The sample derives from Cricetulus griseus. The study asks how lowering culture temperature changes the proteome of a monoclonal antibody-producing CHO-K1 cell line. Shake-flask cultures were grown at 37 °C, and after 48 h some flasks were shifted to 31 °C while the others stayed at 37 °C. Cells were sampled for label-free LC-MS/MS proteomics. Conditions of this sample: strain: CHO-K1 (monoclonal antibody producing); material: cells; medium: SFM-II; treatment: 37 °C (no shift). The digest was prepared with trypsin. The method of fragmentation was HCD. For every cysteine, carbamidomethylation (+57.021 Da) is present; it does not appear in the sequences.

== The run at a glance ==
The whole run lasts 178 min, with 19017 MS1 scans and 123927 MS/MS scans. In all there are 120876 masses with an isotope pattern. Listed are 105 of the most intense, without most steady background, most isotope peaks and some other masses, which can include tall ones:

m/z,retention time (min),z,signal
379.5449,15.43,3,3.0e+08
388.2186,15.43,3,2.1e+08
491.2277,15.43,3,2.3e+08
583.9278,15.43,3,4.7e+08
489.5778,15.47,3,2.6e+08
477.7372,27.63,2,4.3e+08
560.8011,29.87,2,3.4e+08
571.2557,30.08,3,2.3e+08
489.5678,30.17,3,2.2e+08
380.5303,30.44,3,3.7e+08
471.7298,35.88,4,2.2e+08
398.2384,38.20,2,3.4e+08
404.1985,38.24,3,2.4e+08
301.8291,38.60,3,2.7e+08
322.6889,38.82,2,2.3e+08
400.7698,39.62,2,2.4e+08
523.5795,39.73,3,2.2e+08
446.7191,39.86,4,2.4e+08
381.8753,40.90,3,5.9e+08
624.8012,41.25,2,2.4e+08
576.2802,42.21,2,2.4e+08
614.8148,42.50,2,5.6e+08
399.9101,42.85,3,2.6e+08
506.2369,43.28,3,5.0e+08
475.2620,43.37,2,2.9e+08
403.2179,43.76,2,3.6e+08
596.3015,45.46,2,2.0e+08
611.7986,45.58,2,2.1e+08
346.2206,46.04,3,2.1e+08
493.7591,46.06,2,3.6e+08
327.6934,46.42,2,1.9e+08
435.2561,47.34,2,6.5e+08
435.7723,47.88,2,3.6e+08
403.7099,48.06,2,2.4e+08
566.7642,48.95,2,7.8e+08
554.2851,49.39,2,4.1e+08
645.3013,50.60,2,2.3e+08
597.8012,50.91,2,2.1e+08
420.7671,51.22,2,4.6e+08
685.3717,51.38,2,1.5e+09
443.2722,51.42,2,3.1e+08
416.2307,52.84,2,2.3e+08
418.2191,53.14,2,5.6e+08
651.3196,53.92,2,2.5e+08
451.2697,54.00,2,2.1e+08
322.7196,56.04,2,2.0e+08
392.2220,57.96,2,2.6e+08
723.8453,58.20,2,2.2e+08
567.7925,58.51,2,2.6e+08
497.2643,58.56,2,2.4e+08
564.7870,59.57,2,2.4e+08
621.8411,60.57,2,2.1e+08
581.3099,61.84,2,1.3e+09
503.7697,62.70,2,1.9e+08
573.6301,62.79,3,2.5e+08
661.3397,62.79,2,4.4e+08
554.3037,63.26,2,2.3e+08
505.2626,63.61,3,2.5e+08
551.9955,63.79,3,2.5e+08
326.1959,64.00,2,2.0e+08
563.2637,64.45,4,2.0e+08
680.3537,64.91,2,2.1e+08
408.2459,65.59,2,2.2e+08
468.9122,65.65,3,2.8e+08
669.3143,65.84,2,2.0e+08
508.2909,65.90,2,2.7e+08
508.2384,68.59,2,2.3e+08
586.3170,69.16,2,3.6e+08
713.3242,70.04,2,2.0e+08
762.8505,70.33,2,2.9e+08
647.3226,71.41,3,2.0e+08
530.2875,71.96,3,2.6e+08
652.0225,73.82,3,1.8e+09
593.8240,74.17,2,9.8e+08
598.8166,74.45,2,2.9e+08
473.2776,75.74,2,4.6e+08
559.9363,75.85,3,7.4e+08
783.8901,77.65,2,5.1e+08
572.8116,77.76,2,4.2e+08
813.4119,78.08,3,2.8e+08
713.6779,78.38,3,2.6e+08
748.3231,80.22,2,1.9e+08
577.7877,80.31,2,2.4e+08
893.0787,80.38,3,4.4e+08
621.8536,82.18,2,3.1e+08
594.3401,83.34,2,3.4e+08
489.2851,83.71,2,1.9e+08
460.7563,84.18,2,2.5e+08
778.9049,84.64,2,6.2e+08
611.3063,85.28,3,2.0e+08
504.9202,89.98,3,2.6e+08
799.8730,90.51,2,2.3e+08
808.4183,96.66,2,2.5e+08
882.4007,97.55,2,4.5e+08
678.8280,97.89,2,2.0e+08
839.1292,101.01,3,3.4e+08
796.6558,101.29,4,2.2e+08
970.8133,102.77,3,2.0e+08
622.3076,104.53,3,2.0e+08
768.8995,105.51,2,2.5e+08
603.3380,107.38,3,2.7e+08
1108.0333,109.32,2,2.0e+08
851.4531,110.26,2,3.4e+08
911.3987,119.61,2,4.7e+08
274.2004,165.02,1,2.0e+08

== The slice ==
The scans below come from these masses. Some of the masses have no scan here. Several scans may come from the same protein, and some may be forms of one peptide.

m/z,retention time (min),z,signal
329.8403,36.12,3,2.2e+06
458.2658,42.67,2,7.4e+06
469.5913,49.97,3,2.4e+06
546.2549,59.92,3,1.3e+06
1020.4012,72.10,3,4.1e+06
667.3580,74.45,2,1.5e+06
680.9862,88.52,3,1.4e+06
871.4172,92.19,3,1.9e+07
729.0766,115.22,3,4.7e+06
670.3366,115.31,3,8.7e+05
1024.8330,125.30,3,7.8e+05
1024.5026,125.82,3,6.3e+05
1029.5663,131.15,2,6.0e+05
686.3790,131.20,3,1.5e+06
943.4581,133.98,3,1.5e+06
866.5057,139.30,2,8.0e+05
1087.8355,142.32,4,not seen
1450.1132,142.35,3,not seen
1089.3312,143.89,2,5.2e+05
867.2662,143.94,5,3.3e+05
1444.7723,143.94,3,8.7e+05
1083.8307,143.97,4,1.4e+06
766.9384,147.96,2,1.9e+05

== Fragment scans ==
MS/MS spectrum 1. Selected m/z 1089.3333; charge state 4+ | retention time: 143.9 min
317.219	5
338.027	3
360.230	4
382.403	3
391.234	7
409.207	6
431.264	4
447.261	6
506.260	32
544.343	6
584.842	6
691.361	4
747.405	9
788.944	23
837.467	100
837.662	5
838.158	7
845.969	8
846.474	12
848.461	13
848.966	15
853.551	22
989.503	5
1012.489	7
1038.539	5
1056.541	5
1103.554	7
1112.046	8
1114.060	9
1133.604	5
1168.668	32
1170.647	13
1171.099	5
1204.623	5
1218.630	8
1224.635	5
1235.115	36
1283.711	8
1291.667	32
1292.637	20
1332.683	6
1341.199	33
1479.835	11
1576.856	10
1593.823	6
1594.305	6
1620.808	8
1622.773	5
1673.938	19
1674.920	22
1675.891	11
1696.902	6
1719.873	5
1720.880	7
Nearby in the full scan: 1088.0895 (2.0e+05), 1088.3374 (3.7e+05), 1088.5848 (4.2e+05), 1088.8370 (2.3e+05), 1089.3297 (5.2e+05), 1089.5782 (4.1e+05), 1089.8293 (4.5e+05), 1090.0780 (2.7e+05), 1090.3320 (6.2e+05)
What each peak is: 317.219: y3; 360.230: b3; 391.234: internal VPPP; 409.207: internal PPVD; 431.264: y4; 447.261: b4; 506.260: internal PPPVD; 544.343: y5; 584.842: y11^2; 788.944: y15^2; 837.467: y16^2; 853.551: y8; 1038.539: b9; 1056.541: b18^2; 1114.060: b19^2; 1168.668: y11; 1235.115: b21^2; 1283.711: y12; 1291.667: b22^2; 1332.683: b23-17^2; 1341.199: b23^2; 1479.835: y14; 1576.856: y15; 1593.823: b28^2; 1620.808: b14; 1673.938: y16; 1719.873: b15; 1720.880: b15 M+1
Peptide candidates:
- VFLSPDLEHQLQNVVQELDLEIVPPPVDPSMPVILNIGK plus a sodium ion in place of a proton (+21.982 Da), site not determined | 40%

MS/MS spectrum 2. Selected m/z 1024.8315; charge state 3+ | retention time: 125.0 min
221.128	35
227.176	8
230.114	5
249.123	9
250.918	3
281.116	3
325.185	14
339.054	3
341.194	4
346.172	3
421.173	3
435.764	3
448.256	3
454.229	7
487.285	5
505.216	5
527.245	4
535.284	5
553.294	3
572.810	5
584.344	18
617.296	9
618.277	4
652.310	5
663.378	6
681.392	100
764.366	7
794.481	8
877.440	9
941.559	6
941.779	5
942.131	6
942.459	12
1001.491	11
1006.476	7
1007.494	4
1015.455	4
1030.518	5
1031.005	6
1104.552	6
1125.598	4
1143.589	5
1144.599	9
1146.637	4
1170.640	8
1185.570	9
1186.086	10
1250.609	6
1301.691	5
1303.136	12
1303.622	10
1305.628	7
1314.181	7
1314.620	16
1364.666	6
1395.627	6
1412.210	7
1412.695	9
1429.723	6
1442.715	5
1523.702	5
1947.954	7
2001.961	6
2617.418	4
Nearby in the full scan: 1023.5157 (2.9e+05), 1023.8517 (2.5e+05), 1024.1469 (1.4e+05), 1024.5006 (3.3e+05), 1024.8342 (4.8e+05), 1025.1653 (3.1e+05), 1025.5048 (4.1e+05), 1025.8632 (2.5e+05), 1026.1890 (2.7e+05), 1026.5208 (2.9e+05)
What each peak is: 221.128: a2; 230.114: internal TQ; 249.123: b2; 325.185: internal PVQ; 341.194: y6^2; 346.172: b3; 421.173: internal QEY; 454.229: internal PVQE; 487.285: y4; 535.284: internal PPPKD; 584.344: y5; 617.296: internal PVQEY; 663.378: y6-18; 681.392: y6; 764.366: internal PVQEYF; 794.481: y7; 941.559: y8; 1031.005: y17^2; 1104.552: y18^2; 1170.640: y10; 1186.086: y19^2; 1250.609: y20^2; 1301.691: y11; 1305.628: y21-18^2; 1314.620: y21^2; 1412.695: y23^2; 1947.954: y16
Peptide candidates:
- TFPVQEYFLEDCIQ[Deamidated]MTQFIPPPKDK | 75%
- TFPVQEYFLEDCIQMTQFIPPPKDK with an M+1 precursor | 10%
- TFPVQ[Deamidated]EYFLEDCIQMTQFIPPPKDK | 5%

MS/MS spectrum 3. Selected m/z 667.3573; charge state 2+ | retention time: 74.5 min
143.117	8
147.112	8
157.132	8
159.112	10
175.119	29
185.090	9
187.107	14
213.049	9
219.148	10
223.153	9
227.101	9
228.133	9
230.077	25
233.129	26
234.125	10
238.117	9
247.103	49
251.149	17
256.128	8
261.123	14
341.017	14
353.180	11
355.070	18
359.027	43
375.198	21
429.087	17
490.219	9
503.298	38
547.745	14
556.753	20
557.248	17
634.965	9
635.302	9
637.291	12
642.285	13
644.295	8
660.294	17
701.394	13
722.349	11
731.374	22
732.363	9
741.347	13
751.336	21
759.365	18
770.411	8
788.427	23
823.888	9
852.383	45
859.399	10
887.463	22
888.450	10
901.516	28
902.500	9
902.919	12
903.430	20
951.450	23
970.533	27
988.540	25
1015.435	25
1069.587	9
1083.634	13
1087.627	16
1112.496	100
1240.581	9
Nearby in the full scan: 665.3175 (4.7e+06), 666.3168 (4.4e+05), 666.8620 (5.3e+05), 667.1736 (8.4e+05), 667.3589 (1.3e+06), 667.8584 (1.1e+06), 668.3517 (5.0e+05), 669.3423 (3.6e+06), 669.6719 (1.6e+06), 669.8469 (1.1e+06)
What each peak is: 228.133: internal GVA; 230.077: y2-17; 247.103: y2; 503.298: b5; 701.394: b7; 770.411: b8-18; 788.427: b8; 901.516: b9; 970.533: b10-18; 988.540: b10; 1069.587: b11-18; 1087.627: b11
Peptide candidates:
- KGVAFPTSISVNN | 99%

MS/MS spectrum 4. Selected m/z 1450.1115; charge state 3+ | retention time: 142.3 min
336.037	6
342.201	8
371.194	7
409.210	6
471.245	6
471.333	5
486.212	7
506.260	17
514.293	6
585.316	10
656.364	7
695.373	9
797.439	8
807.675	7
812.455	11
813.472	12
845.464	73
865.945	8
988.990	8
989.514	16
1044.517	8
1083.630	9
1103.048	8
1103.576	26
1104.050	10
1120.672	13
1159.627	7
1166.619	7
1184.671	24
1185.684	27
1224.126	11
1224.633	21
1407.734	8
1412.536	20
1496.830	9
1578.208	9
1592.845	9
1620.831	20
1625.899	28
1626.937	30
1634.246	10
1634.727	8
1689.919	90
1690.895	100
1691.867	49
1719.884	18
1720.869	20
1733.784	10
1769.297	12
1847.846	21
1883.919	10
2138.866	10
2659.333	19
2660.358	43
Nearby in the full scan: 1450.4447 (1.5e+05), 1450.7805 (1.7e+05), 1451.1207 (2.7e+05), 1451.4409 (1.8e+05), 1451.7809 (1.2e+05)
What each peak is: 342.201: internal LDL; 371.194: internal QEL; 409.210: internal PPVD; 471.245: internal ELDL; 506.260: internal PPPVD; 695.373: b12-18^2; 845.464: y16^2; 988.990: b17^2; 1103.048: b19^2; 1120.672: y11-64; 1159.627: b20^2; 1184.671: y11; 1185.684: y11 M+1; 1224.126: b21^2; 1224.633: b21^2 M+1; 1407.734: b12; 1592.845: y15; 1620.831: b14; 1689.919: y16; 1719.884: b15
Peptide candidates:
- VFLSPDLEHQLQNVVQELDLEIVPPPVDPSM[Oxidation]PVILNIGK | 90%

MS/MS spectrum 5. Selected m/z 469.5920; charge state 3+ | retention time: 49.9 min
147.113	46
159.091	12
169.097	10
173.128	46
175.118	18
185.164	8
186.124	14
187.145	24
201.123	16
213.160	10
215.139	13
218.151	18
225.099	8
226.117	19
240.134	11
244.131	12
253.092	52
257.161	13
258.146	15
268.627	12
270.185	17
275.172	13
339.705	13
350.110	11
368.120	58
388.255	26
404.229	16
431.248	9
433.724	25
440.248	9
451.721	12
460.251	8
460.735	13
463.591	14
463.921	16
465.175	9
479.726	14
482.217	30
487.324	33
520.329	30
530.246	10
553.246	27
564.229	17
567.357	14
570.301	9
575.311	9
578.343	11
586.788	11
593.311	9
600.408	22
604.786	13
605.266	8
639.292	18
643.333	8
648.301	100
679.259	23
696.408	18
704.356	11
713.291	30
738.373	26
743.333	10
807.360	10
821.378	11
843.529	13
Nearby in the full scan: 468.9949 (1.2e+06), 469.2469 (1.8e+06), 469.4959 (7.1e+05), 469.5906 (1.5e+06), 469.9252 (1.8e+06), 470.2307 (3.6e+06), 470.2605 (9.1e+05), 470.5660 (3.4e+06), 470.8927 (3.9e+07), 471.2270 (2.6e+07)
What each peak is: 147.113: y1; 225.099: a2; 253.092: b2; 257.161: y2-18; 258.146: y2-17; 275.172: y2; 350.110: b3-18; 368.120: b3; 388.255: y3; 431.248: y11^3; 440.248: internal PVDK; 451.721: b8-18^2; 463.591: p-18^3; 463.921: p-17^3; 465.175: b4; 487.324: y4; 520.329: y9^2; 600.408: y5; 807.360: b7; 843.529: y7
Peptide candidates:
- DHDPVDKIVLQK | 99%

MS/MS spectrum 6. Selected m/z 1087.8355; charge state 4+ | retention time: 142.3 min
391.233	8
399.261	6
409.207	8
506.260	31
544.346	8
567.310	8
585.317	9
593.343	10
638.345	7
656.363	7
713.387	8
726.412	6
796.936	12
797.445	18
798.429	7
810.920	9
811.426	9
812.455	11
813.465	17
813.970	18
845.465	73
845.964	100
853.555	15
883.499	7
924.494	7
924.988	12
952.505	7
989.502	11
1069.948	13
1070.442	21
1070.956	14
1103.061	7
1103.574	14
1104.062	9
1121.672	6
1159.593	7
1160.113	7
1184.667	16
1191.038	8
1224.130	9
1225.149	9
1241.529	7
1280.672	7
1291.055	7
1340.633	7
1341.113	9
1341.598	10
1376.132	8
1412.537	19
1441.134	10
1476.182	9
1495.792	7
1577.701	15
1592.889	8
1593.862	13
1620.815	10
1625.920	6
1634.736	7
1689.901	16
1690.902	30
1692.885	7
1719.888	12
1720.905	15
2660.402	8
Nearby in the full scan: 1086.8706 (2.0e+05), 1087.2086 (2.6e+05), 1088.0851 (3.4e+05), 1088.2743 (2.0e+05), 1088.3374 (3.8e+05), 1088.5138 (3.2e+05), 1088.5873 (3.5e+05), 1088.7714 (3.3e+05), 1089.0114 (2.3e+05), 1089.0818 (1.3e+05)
Same neutral mass as scan 4, at another charge and at about the same time. Shared peaks include that scan's b14, b15, b19^2, b21^2, y11, y16 and y16^2.
What each peak is: 391.233: internal VPPP; 409.207: internal PPVD; 506.260: internal PPPVD; 544.346: y5; 796.936: y15^2; 797.445: y15^2 M+1; 810.920: b14^2; 811.426: b14^2 M+1; 813.465: y16-64^2; 813.970: y16-64^2 M+1; 845.465: y16^2; 845.964: y16^2 M+1; 853.555: y8; 924.494: b16^2; 924.988: b16^2 M+1; 1103.061: b19^2; 1159.593: b20^2; 1184.667: y11; 1224.130: b21^2; 1280.672: b22^2; 1495.792: y14; 1592.889: y15; 1620.815: b14; 1625.920: y16-64; 1689.901: y16; 1690.902: y16 M+1; 1719.888: b15; 1720.905: b15 M+1
Peptide candidates:
- VFLSPDLEHQLQNVVQELDLEIVPPPVDPSM[Oxidation]PVILNIGK | 90%

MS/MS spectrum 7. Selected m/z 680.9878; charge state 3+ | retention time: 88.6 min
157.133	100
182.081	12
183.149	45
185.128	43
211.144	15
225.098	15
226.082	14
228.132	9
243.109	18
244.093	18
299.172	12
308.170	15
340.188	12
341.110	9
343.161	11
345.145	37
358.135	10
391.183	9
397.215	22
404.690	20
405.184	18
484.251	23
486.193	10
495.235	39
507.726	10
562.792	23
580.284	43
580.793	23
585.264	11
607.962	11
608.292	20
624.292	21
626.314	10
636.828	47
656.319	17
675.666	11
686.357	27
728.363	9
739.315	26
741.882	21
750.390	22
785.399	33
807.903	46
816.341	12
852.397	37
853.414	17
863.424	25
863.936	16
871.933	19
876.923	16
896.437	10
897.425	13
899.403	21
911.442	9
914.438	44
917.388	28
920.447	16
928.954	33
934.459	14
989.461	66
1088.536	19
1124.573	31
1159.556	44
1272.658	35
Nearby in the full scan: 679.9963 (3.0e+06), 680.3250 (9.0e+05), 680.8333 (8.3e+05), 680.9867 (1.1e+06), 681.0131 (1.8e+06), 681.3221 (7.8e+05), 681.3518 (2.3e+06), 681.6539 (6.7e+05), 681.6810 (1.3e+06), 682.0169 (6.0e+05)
What each peak is: 299.172: y5^2; 308.170: b3; 340.188: internal PIE; 397.215: y3; 484.251: y4; 507.726: b9^2; 562.792: y10^2; 624.292: y16^3; 656.319: b6; 728.363: y6; 785.399: y7; 816.341: b7; 896.437: y8-18; 897.425: y8-17; 914.438: y8; 917.388: b8; 1124.573: y10
Peptide candidates:
- VAHSFNCTPIEGMLSHQL | 99%

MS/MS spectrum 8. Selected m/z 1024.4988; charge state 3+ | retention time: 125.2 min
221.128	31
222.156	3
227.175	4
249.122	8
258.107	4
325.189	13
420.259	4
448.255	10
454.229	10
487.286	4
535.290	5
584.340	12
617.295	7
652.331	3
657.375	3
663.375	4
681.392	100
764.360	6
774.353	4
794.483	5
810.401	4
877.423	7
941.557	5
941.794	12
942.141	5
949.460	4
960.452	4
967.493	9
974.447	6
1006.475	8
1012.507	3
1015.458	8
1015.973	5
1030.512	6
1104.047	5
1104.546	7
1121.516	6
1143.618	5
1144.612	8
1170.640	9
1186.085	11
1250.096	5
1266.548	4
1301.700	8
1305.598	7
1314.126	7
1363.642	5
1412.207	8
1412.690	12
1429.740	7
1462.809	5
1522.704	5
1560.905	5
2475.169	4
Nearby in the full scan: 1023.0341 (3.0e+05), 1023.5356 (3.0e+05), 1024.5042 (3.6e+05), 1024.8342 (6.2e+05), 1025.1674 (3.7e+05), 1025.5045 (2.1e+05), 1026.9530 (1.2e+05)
What each peak is: 221.128: a2; 249.122: b2; 258.107: internal QE; 325.189: internal PVQ; 420.259: internal PPPK; 454.229: internal PVQE; 487.286: y4; 535.290: internal PPPKD; 584.340: y5; 617.295: internal PVQEY; 663.375: y6-18; 681.392: y6; 764.360: internal PVQEYF; 794.483: y7; 941.557: y8; 941.794: y23^3; 1030.512: y17^2; 1104.047: y18^2; 1104.546: y18^2 M+1; 1170.640: y10; 1250.096: y20^2; 1301.700: y11; 1305.598: y21-17^2; 1314.126: y21^2; 1363.642: y22^2; 1412.207: y23^2; 1429.740: y12
Peptide candidates:
- TFPVQEYFLEDCIQMTQFIPPPKDK | 99%

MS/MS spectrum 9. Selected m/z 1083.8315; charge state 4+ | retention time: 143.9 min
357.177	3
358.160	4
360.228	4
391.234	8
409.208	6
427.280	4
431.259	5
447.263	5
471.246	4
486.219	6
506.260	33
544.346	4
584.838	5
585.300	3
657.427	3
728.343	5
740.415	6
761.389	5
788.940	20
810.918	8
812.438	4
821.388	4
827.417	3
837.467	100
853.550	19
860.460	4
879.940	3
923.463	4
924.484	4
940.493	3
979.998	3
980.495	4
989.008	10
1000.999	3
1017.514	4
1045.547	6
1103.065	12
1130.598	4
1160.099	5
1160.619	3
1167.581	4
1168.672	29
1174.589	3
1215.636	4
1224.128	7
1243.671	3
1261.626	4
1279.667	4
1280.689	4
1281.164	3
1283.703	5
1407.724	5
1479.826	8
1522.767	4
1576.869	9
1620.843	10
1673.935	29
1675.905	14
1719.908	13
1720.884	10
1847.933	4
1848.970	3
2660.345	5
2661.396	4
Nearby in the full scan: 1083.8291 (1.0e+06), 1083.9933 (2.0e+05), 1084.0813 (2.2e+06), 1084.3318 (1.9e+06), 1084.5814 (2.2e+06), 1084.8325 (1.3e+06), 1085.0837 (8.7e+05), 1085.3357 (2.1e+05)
Compared with scan 4, this peptide measures about 16.02 Da lighter. Shared peaks include scan 4's b12, b14, b15, b17^2, b19^2 and b21^2. Shifted by that mass, divided by the ion's charge: scan 4's y11 to 1168.672, y16 to 1673.935, y16^2 to 837.467.
What each peak is: 357.177: internal VQE; 358.160: internal DLE; 360.228: b3; 391.234: internal VPPP; 409.208: internal PPVD; 427.280: y8^2; 431.259: y4; 447.263: b4; 471.246: internal ELDL; 486.219: internal QELD; 506.260: internal PPPVD; 544.346: y5; 584.838: y11^2; 657.427: y6; 740.415: y14^2; 761.389: b13^2; 788.940: y15^2; 810.918: b14^2; 837.467: y16^2; 853.550: y8; 860.460: b15^2; 924.484: b16^2; 979.998: b17-18^2; 980.495: b17-17^2; 989.008: b17^2; 1045.547: b18^2; 1103.065: b19^2; 1168.672: y11; 1224.128: b21^2; 1279.667: b11; 1283.703: y12; 1407.724: b12; 1479.826: y14; 1576.869: y15; 1620.843: b14; 1673.935: y16; 1719.908: b15
Peptide candidates:
- VFLSPDLEHQLQNVVQELDLEIVPPPVDPSMPVILNIGK | 99%

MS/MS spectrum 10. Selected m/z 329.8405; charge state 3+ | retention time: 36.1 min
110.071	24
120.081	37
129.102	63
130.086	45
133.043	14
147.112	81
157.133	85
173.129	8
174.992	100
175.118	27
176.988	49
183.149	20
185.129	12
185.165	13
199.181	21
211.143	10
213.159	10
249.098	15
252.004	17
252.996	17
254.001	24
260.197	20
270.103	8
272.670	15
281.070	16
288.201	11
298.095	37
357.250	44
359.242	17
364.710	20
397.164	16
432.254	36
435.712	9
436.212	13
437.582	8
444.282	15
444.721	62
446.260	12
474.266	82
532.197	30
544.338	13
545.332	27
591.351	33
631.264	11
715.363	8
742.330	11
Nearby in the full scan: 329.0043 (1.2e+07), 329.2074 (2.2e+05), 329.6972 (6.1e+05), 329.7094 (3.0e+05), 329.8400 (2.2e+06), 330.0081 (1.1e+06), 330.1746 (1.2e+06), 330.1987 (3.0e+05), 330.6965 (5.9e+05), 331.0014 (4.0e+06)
What each peak is: 110.071: imm H; 120.081: imm F; 129.102: y1-18; 130.086: y1-17; 133.043: imm C(cam); 147.112: y1; 260.197: y2; 357.250: y3; 364.710: y6^2; 397.164: b3; 435.712: y7-18^2; 436.212: y7-17^2; 444.282: y4; 444.721: y7^2; 532.197: internal CHFS; 591.351: y5; 631.264: b5
Peptide candidates:
- VCHFSPLK | 99%

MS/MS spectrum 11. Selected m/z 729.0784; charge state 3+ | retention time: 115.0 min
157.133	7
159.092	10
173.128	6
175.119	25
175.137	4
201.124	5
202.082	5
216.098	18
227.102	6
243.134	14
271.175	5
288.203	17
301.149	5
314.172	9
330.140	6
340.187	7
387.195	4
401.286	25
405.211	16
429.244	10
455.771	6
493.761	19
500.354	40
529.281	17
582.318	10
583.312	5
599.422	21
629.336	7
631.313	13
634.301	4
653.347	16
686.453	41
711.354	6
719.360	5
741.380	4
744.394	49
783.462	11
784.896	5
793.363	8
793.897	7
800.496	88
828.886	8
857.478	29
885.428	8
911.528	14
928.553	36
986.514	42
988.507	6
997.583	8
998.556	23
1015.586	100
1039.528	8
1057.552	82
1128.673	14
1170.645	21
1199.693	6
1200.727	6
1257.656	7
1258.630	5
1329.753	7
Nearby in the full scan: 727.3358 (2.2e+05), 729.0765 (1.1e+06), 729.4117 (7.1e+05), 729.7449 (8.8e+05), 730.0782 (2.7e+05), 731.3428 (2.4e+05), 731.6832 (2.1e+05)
What each peak is: 173.128: internal IS-28; 175.119: y1; 201.124: internal IS; 202.082: internal NS; 216.098: internal SQ; 227.102: internal EP; 243.134: internal EI; 271.175: y2-17; 288.203: y2; 301.149: internal NSV; 314.172: internal LEA; 330.140: internal SQN; 340.187: internal PEI; 387.195: b3-18; 401.286: y3; 405.211: b3; 429.244: b7^2; 455.771: y8-18^2; 493.761: b8^2; 500.354: y4; 529.281: b9^2; 599.422: y5; 629.336: b11^2; 631.313: b5; 653.347: internal PEILEA; 686.453: y6; 741.380: b13-18^2; 744.394: b6; 783.462: y7-17; 784.896: b14-18^2; 793.897: b14^2; 800.496: y7; 857.478: b7; 911.528: y8-17; 928.553: y8; 986.514: b8; 997.583: y9-18; 998.556: y9-17; 1015.586: y9; 1039.528: b9-18; 1057.552: b9; 1128.673: y10; 1170.645: b10; 1199.693: y11; 1257.656: b11
Peptide candidates:
- KFEPEILEAISQNSVVIIR | 99%

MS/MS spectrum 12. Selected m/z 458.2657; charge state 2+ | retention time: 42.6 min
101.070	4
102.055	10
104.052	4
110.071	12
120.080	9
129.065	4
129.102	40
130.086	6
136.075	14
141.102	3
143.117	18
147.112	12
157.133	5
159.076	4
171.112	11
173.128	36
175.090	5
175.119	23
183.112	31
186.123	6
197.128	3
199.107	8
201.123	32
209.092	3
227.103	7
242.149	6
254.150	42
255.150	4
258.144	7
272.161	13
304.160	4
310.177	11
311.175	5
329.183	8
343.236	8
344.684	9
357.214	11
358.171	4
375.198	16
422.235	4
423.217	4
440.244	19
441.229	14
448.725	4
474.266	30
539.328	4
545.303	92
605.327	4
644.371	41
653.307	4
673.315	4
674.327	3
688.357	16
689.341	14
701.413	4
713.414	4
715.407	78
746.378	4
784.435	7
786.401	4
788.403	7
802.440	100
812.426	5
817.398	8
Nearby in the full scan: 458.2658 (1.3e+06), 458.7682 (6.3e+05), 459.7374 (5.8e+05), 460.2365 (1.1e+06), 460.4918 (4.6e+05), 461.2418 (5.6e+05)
What each peak is: 102.055: imm E; 143.117: internal AV-28; 159.076: internal SA; 171.112: internal AV; 173.128: a2; 175.119: y1; 183.112: b2-18; 201.123: b2; 242.149: internal AVA; 254.150: b3-18; 258.144: internal SAV; 272.161: b3; 304.160: y2; 329.183: internal SAVA; 358.171: y3-17; 375.198: y3; 474.266: y4; 545.303: y5; 644.371: y6; 715.407: y7; 784.435: y8-18; 802.440: y8
Peptide candidates:
- ISAVAVAER | 99%

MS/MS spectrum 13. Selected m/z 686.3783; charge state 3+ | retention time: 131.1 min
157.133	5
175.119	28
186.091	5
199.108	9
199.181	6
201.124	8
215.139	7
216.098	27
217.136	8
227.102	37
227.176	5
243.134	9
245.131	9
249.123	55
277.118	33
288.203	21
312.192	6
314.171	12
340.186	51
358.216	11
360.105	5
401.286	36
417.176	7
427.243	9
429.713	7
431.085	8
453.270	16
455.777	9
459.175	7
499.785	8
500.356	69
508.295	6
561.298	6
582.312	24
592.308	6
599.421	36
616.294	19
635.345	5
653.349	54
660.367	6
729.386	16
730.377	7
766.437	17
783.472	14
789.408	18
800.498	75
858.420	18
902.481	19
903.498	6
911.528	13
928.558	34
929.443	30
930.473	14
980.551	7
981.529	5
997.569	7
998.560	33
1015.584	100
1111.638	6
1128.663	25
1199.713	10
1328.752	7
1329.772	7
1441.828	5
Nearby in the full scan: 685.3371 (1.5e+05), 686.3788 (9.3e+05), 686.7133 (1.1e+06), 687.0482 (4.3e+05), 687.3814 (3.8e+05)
Relative to scan 11, this peptide measures about 128.10 Da lighter. Shared peaks include that scan's y3, y4, y5, y7, y8, y9, y10 and y11. Moved by the same mass: that scan's b3 to 277.118 (b2 here), b6 to 616.294 (b5 here), b7 to 729.386 (b6 here), b8 to 858.420 (b7 here), b9 to 929.443 (b8 here).
What each peak is: 175.119: y1; 199.108: internal EP-28; 199.181: internal IL-28; 201.124: internal IS; 215.139: internal EI-28; 216.098: internal SQ; 227.102: internal EP; 227.176: internal IL; 243.134: internal EI; 249.123: a2; 277.118: b2; 288.203: y2; 314.171: internal LEA; 340.186: internal PEI; 401.286: y3; 453.270: internal PEIL; 455.777: y8-18^2; 499.785: y9-17^2; 500.356: y4; 508.295: y9^2; 582.312: internal PEILE; 599.421: y5; 616.294: b5; 653.349: internal PEILEA; 729.386: b6; 783.472: y7-17; 800.498: y7; 858.420: b7; 911.528: y8-17; 928.558: y8; 929.443: b8; 997.569: y9-18; 998.560: y9-17; 1015.584: y9; 1111.638: y10-17; 1128.663: y10; 1199.713: y11; 1328.752: y12; 1441.828: y13
Peptide candidates:
- FEPEILEAISQNSVVIIR | 99%

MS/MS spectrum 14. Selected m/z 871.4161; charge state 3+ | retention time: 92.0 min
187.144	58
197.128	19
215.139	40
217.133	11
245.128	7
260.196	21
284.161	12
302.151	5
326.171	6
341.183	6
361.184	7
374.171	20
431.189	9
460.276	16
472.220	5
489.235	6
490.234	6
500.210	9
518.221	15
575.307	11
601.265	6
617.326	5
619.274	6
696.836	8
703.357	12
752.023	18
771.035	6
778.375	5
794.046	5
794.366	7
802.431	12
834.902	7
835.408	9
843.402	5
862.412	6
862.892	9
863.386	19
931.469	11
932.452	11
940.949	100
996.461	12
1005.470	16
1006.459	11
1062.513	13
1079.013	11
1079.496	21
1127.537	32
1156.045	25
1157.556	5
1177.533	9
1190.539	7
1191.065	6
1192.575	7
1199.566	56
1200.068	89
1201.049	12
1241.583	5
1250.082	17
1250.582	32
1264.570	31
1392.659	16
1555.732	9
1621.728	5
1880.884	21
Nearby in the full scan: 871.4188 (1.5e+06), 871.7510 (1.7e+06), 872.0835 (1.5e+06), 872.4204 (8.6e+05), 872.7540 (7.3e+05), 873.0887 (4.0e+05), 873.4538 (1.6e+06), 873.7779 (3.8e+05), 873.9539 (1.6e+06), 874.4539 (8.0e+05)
What each peak is: 187.144: a2; 197.128: b2-18; 215.139: b2; 217.133: internal PF-28; 245.128: internal PF; 260.196: y2; 284.161: b3-18; 302.151: internal GPF; 326.171: internal PDL; 341.183: b4-18; 374.171: internal PFE; 431.189: internal GPFE; 460.276: y4; 489.235: internal PDLY; 575.307: y5; 617.326: internal PDLYK; 696.836: y12^2; 703.357: y6; 771.035: y20^3; 778.375: y13^2; 802.431: y7; 834.902: y14^2; 835.408: y14^2 M+1; 931.469: y8; 932.452: y16-17^2; 940.949: y16^2; 996.461: y17-18^2; 1005.470: y17^2; 1062.513: y9; 1079.013: y18^2; 1127.537: y19^2; 1156.045: y20^2; 1177.533: y10; 1190.539: y21-18^2; 1191.065: y21-17^2; 1199.566: y21^2; 1200.068: y21^2 M+1; 1241.583: y22-17^2; 1250.082: y22^2; 1250.582: y22^2 M+1; 1264.570: y11; 1392.659: y12; 1555.732: y13; 1880.884: y16
Peptide candidates:
- ITSGPFEPDLYKSDMEVQDAELK | 99%

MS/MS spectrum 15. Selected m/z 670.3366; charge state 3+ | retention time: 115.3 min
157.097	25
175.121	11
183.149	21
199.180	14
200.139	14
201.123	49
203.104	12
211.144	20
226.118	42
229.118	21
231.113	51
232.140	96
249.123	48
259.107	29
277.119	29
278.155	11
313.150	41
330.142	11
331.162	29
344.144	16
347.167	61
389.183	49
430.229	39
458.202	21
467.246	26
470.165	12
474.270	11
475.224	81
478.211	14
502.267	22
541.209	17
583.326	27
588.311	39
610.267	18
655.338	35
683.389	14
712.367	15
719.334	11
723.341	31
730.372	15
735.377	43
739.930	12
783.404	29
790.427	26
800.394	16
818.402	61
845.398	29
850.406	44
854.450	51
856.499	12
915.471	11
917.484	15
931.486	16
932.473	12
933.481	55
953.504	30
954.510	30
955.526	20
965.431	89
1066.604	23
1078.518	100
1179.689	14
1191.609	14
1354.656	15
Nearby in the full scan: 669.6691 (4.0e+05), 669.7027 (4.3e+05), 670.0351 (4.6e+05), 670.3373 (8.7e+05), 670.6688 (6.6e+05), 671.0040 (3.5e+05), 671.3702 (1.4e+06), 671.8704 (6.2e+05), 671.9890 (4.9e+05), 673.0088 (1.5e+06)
What each peak is: 175.121: y1; 201.123: internal LD-28; 203.104: b2; 226.118: internal PQ; 229.118: internal LD; 232.140: y2; 313.150: b3-18; 330.142: y3-17; 331.162: b3; 344.144: internal LDD; 347.167: y3; 389.183: internal PQY; 430.229: b4; 458.202: y4-17; 475.224: y4; 502.267: internal PQYI; 588.311: y5; 655.338: b6; 730.372: internal PQYILD; 735.377: y6; 800.394: b7-18; 818.402: b7; 850.406: y7; 931.486: b8; 965.431: y8; 1078.518: y9; 1191.609: y10; 1354.656: y11
Peptide candidates:
- TTQVPQYILDDFIQN[Deamidated]GR | 99%

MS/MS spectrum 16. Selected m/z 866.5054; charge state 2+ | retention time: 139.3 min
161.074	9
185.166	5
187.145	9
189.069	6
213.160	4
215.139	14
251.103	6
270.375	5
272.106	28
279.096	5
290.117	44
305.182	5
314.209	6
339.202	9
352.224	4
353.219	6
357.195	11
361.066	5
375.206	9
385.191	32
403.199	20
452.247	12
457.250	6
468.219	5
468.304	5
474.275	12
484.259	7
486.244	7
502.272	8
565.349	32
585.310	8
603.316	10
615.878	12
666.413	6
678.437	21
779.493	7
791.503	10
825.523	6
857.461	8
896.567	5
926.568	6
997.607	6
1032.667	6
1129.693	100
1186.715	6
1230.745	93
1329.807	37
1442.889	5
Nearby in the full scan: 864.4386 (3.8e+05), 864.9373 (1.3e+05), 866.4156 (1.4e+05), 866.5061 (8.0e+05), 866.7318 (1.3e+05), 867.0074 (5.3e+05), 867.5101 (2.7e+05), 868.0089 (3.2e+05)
What each peak is: 161.074: a2; 185.166: internal LV-28; 187.145: internal TL-28; 189.069: b2; 213.160: internal LV; 215.139: internal TL; 272.106: b3-18; 290.117: b3; 305.182: y3; 314.209: internal TLV; 339.202: internal PLQ; 375.206: a4; 385.191: b4-18; 403.199: b4; 452.247: y4; 474.275: a5; 484.259: b5-18; 502.272: b5; 565.349: y10^2; 585.310: b6-18; 603.316: b6; 615.878: y11^2; 791.503: y7; 1129.693: y10; 1230.745: y11; 1329.807: y12; 1442.889: y13
Peptide candidates:
- GMTLVTPLQLLLFASK | 99%

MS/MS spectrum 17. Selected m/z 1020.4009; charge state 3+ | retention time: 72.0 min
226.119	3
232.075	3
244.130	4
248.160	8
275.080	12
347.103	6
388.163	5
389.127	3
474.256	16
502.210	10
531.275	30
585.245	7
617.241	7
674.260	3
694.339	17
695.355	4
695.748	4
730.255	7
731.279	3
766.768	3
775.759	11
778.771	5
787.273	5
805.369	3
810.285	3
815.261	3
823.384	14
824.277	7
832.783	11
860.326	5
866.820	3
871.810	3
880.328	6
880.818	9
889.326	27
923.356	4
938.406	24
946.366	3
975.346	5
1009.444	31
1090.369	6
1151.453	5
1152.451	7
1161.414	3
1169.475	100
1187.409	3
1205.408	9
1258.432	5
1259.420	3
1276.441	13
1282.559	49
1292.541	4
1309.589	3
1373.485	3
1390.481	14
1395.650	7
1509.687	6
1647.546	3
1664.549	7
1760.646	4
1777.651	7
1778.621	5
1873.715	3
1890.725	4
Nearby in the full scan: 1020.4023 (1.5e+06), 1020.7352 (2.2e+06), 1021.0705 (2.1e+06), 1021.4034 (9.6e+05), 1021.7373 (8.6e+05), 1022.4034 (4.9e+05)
What each peak is: 226.119: b2-18; 232.075: internal CA; 244.130: b2; 248.160: y2; 275.080: internal NC; 347.103: internal CAD; 388.163: internal CNL; 474.256: y4; 502.210: b4; 531.275: y5; 585.245: y10^2; 617.241: b5; 674.260: b6; 694.339: y6; 695.748: b13^2; 731.279: b7; 766.768: b14-18^2; 775.759: b14^2; 805.369: y7-18; 823.384: y7; 824.277: b15-17^2; 832.783: b15^2; 860.326: b8; 880.328: b16-18^2; 880.818: b16-17^2; 889.326: b16^2; 938.406: y8; 975.346: b9; 1009.444: y9; 1090.369: b10; 1151.453: y10-18; 1152.451: y10-17; 1169.475: y10; 1187.409: b11-18; 1205.408: b11; 1258.432: b12-18; 1259.420: b12-17; 1276.441: b12; 1282.559: y11; 1390.481: b13; 1395.650: y12; 1509.687: y13; 1647.546: b15-17; 1664.549: b15; 1777.651: b16; 1873.715: b17-17; 1890.725: b17
Peptide candidates:
- DKEEDGGEDDDANCNLICADEYGPETK | 99%

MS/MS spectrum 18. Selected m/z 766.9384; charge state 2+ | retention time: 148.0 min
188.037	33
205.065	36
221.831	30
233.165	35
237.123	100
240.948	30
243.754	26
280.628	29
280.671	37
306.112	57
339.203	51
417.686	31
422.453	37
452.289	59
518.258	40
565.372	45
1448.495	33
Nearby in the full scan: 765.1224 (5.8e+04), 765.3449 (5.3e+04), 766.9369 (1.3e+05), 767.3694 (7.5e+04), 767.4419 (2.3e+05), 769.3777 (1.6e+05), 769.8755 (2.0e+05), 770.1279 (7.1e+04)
What each peak is: 205.065: b2; 237.123: y2; 306.112: b3; 339.203: internal PLQ; 452.289: internal PLQL; 518.258: b5; 565.372: internal PLQLL
Peptide candidates:
- GM[Oxidation]TLVTPLQLLLFA | 65%

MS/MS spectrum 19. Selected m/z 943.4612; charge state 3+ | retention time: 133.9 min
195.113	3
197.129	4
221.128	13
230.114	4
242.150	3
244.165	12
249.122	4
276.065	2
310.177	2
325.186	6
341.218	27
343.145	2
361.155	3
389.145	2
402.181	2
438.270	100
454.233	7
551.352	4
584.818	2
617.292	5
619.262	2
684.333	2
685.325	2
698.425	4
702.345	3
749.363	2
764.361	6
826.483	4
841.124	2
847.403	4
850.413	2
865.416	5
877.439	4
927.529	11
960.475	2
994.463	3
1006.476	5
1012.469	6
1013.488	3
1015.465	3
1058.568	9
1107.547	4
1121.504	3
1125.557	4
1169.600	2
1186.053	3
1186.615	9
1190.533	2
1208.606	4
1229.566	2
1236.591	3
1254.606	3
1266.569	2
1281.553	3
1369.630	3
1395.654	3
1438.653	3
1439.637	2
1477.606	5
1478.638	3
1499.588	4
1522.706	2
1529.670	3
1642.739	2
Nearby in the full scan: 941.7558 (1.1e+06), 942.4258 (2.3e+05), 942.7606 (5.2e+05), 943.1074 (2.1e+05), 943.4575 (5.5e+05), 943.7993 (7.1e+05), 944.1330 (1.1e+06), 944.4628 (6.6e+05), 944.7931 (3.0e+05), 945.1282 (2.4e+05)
Relative to scan 8, the neutral mass is about 243.11 Da lighter. Recurring here: that scan's b2. Shifted by that mass: that scan's y4 to 244.165 (y2 here), y5 to 341.218 (y3 here), y6 to 438.270 (y4 here), y10 to 927.529 (y8 here), y11 to 1058.568 (y9 here).
What each peak is: 195.113: internal PP; 197.129: internal PV; 221.128: a2; 230.114: internal TQ; 242.150: internal IQ; 244.165: y2; 249.122: b2; 276.065: internal DC; 325.186: internal PVQ; 341.218: y3; 343.145: internal QMT-18; 361.155: internal QMT; 389.145: internal DCI; 402.181: internal CIQ; 438.270: y4; 551.352: y5; 584.818: y10-18^2; 617.292: internal PVQEY; 684.333: b6-18; 685.325: b6-17; 698.425: y6; 702.345: b6; 764.361: internal PVQEYF; 826.483: y7; 847.403: b7-18; 865.416: b7; 927.529: y8; 994.463: b8-18; 1012.469: b8; 1058.568: y9; 1107.547: b9-18; 1125.557: b9; 1169.600: y10-17; 1186.615: y10; 1236.591: b10-18; 1254.606: b10; 1369.630: b11; 1529.670: b12; 1642.739: b13
Peptide candidates:
- TFPVQEYFLEDCIQMTQFIPPPK | 99%

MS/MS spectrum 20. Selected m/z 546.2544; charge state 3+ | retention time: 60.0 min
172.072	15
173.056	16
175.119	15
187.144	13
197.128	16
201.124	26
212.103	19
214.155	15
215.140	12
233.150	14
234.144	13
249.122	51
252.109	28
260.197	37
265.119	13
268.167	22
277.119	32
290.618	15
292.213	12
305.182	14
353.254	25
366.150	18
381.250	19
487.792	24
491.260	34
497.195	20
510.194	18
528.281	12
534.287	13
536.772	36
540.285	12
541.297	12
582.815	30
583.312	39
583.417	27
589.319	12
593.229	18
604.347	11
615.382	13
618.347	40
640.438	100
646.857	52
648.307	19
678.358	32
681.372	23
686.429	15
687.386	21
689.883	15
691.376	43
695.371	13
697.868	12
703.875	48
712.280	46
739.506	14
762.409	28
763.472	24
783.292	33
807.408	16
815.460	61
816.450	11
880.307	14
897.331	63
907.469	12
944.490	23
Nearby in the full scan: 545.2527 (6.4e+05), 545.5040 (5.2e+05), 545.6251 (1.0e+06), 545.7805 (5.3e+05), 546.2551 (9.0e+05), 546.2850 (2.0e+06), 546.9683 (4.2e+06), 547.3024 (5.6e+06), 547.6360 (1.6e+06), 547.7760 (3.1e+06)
What each peak is: 234.144: y2; 252.109: b2; 290.618: b5-18^2; 305.182: y3; 366.150: b3; 491.260: y4; 497.195: b4; 691.376: y6; 712.280: b6; 762.409: y7; 907.469: y8-18
Peptide candidates:
- HNNMTNYATVWASK | 99%

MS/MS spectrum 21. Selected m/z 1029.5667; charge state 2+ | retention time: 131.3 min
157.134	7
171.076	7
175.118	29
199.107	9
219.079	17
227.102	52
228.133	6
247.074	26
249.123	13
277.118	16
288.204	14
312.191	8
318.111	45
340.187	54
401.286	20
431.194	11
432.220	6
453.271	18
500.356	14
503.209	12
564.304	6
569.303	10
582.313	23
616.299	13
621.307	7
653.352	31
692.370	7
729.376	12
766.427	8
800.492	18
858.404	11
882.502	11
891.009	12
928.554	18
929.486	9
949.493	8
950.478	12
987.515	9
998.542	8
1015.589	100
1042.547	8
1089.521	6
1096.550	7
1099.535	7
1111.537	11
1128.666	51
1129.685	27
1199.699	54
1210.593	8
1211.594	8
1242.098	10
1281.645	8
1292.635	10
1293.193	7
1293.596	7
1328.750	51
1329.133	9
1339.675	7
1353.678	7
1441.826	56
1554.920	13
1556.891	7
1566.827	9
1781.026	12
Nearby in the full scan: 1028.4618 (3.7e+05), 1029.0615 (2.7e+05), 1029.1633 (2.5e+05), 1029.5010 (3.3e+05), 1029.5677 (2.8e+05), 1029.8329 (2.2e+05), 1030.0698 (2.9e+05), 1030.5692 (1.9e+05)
What each peak is: 175.118: y1; 199.107: internal EP-28; 227.102: internal EP; 249.123: a2; 277.118: b2; 288.204: y2; 340.187: internal PEI; 401.286: y3; 453.271: internal PEIL; 500.356: y4; 503.209: b4; 582.313: internal PEILE; 616.299: b5; 653.352: internal PEILEA; 729.376: b6; 800.492: y7; 882.502: y16-17^2; 891.009: y16^2; 928.554: y8; 1015.589: y9; 1042.547: b9; 1128.666: y10; 1199.699: y11; 1328.750: y12; 1353.678: b12-18; 1441.826: y13; 1554.920: y14; 1781.026: y16
Peptide candidates:
- FEPEILEAISQNSVVIIR with an M+1 precursor | 99%

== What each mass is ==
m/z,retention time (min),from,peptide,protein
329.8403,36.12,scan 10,VCHFSPLK,Pa2g4
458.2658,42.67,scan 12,ISAVAVAER,Dhx9
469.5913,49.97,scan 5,DHDPVDKIVLQK,Hnrnpa2b1
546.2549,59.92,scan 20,HNNMTNYATVWASK,Dhx9
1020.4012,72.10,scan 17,DKEEDGGEDDDANCNLICADEYGPETK,Dhx9
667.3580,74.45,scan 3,KGVAFPTSISVNN,Pa2g4
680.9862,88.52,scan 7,VAHSFNCTPIEGMLSHQL,Pa2g4
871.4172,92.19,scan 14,ITSGPFEPDLYKSDMEVQDAELK,Pa2g4
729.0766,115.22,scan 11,KFEPEILEAISQNSVVIIR,Dhx9
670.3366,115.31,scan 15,TTQVPQYILDDFIQN[Deamidated]GR,Dhx9
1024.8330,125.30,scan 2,TFPVQEYFLEDCIQ[Deamidated]MTQFIPPPKDK (modification uncertain),Dhx9
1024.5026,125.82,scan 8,TFPVQEYFLEDCIQMTQFIPPPKDK,Dhx9
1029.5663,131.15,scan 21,FEPEILEAISQNSVVIIR with an M+1 precursor,Dhx9
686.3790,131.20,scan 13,FEPEILEAISQNSVVIIR,Dhx9
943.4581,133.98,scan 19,TFPVQEYFLEDCIQMTQFIPPPK,Dhx9
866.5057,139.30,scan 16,GMTLVTPLQLLLFASK,Dhx9
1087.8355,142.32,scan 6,VFLSPDLEHQLQNVVQELDLEIVPPPVDPSM[Oxidation]PVILNIGK,Dhx9
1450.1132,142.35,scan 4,VFLSPDLEHQLQNVVQELDLEIVPPPVDPSM[Oxidation]PVILNIGK,Dhx9
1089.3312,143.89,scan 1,"VFLSPDLEHQLQNVVQELDLEIVPPPVDPSMPVILNIGK, carrying a sodium ion in place of a proton (+21.982 Da) at an undetermined site (only a guess)","Dhx9, if the peptide is right"
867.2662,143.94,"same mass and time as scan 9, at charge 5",VFLSPDLEHQLQNVVQELDLEIVPPPVDPSMPVILNIGK,Dhx9
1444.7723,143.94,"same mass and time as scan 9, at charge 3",VFLSPDLEHQLQNVVQELDLEIVPPPVDPSMPVILNIGK,Dhx9
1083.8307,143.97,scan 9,VFLSPDLEHQLQNVVQELDLEIVPPPVDPSMPVILNIGK,Dhx9
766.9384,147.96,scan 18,GM[Oxidation]TLVTPLQLLLFA (uncertain),"Dhx9, if the peptide is right"

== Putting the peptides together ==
- Scans 2, 4, 6, 8, 9, 11, 12, 13, 15, 16, 17, 19, 20 and 21: 10 peptides of ATP-dependent RNA helicase A (Dhx9, A0A9J7G2T1). These scans cover residues 280-318, 396-414, 422-438, 452-460, 571-595, 599-625, 746-759 and 1062-1077 of its 1388 residues. Scans 1 and 18 may belong here too.
- Scans 3, 7, 10 and 14: 4 peptides of Proliferation-associated protein 2G4 (Pa2g4, G3HRK0). These scans cover residues 72-84, 86-93, 173-190 and 333-355 of its 394 residues.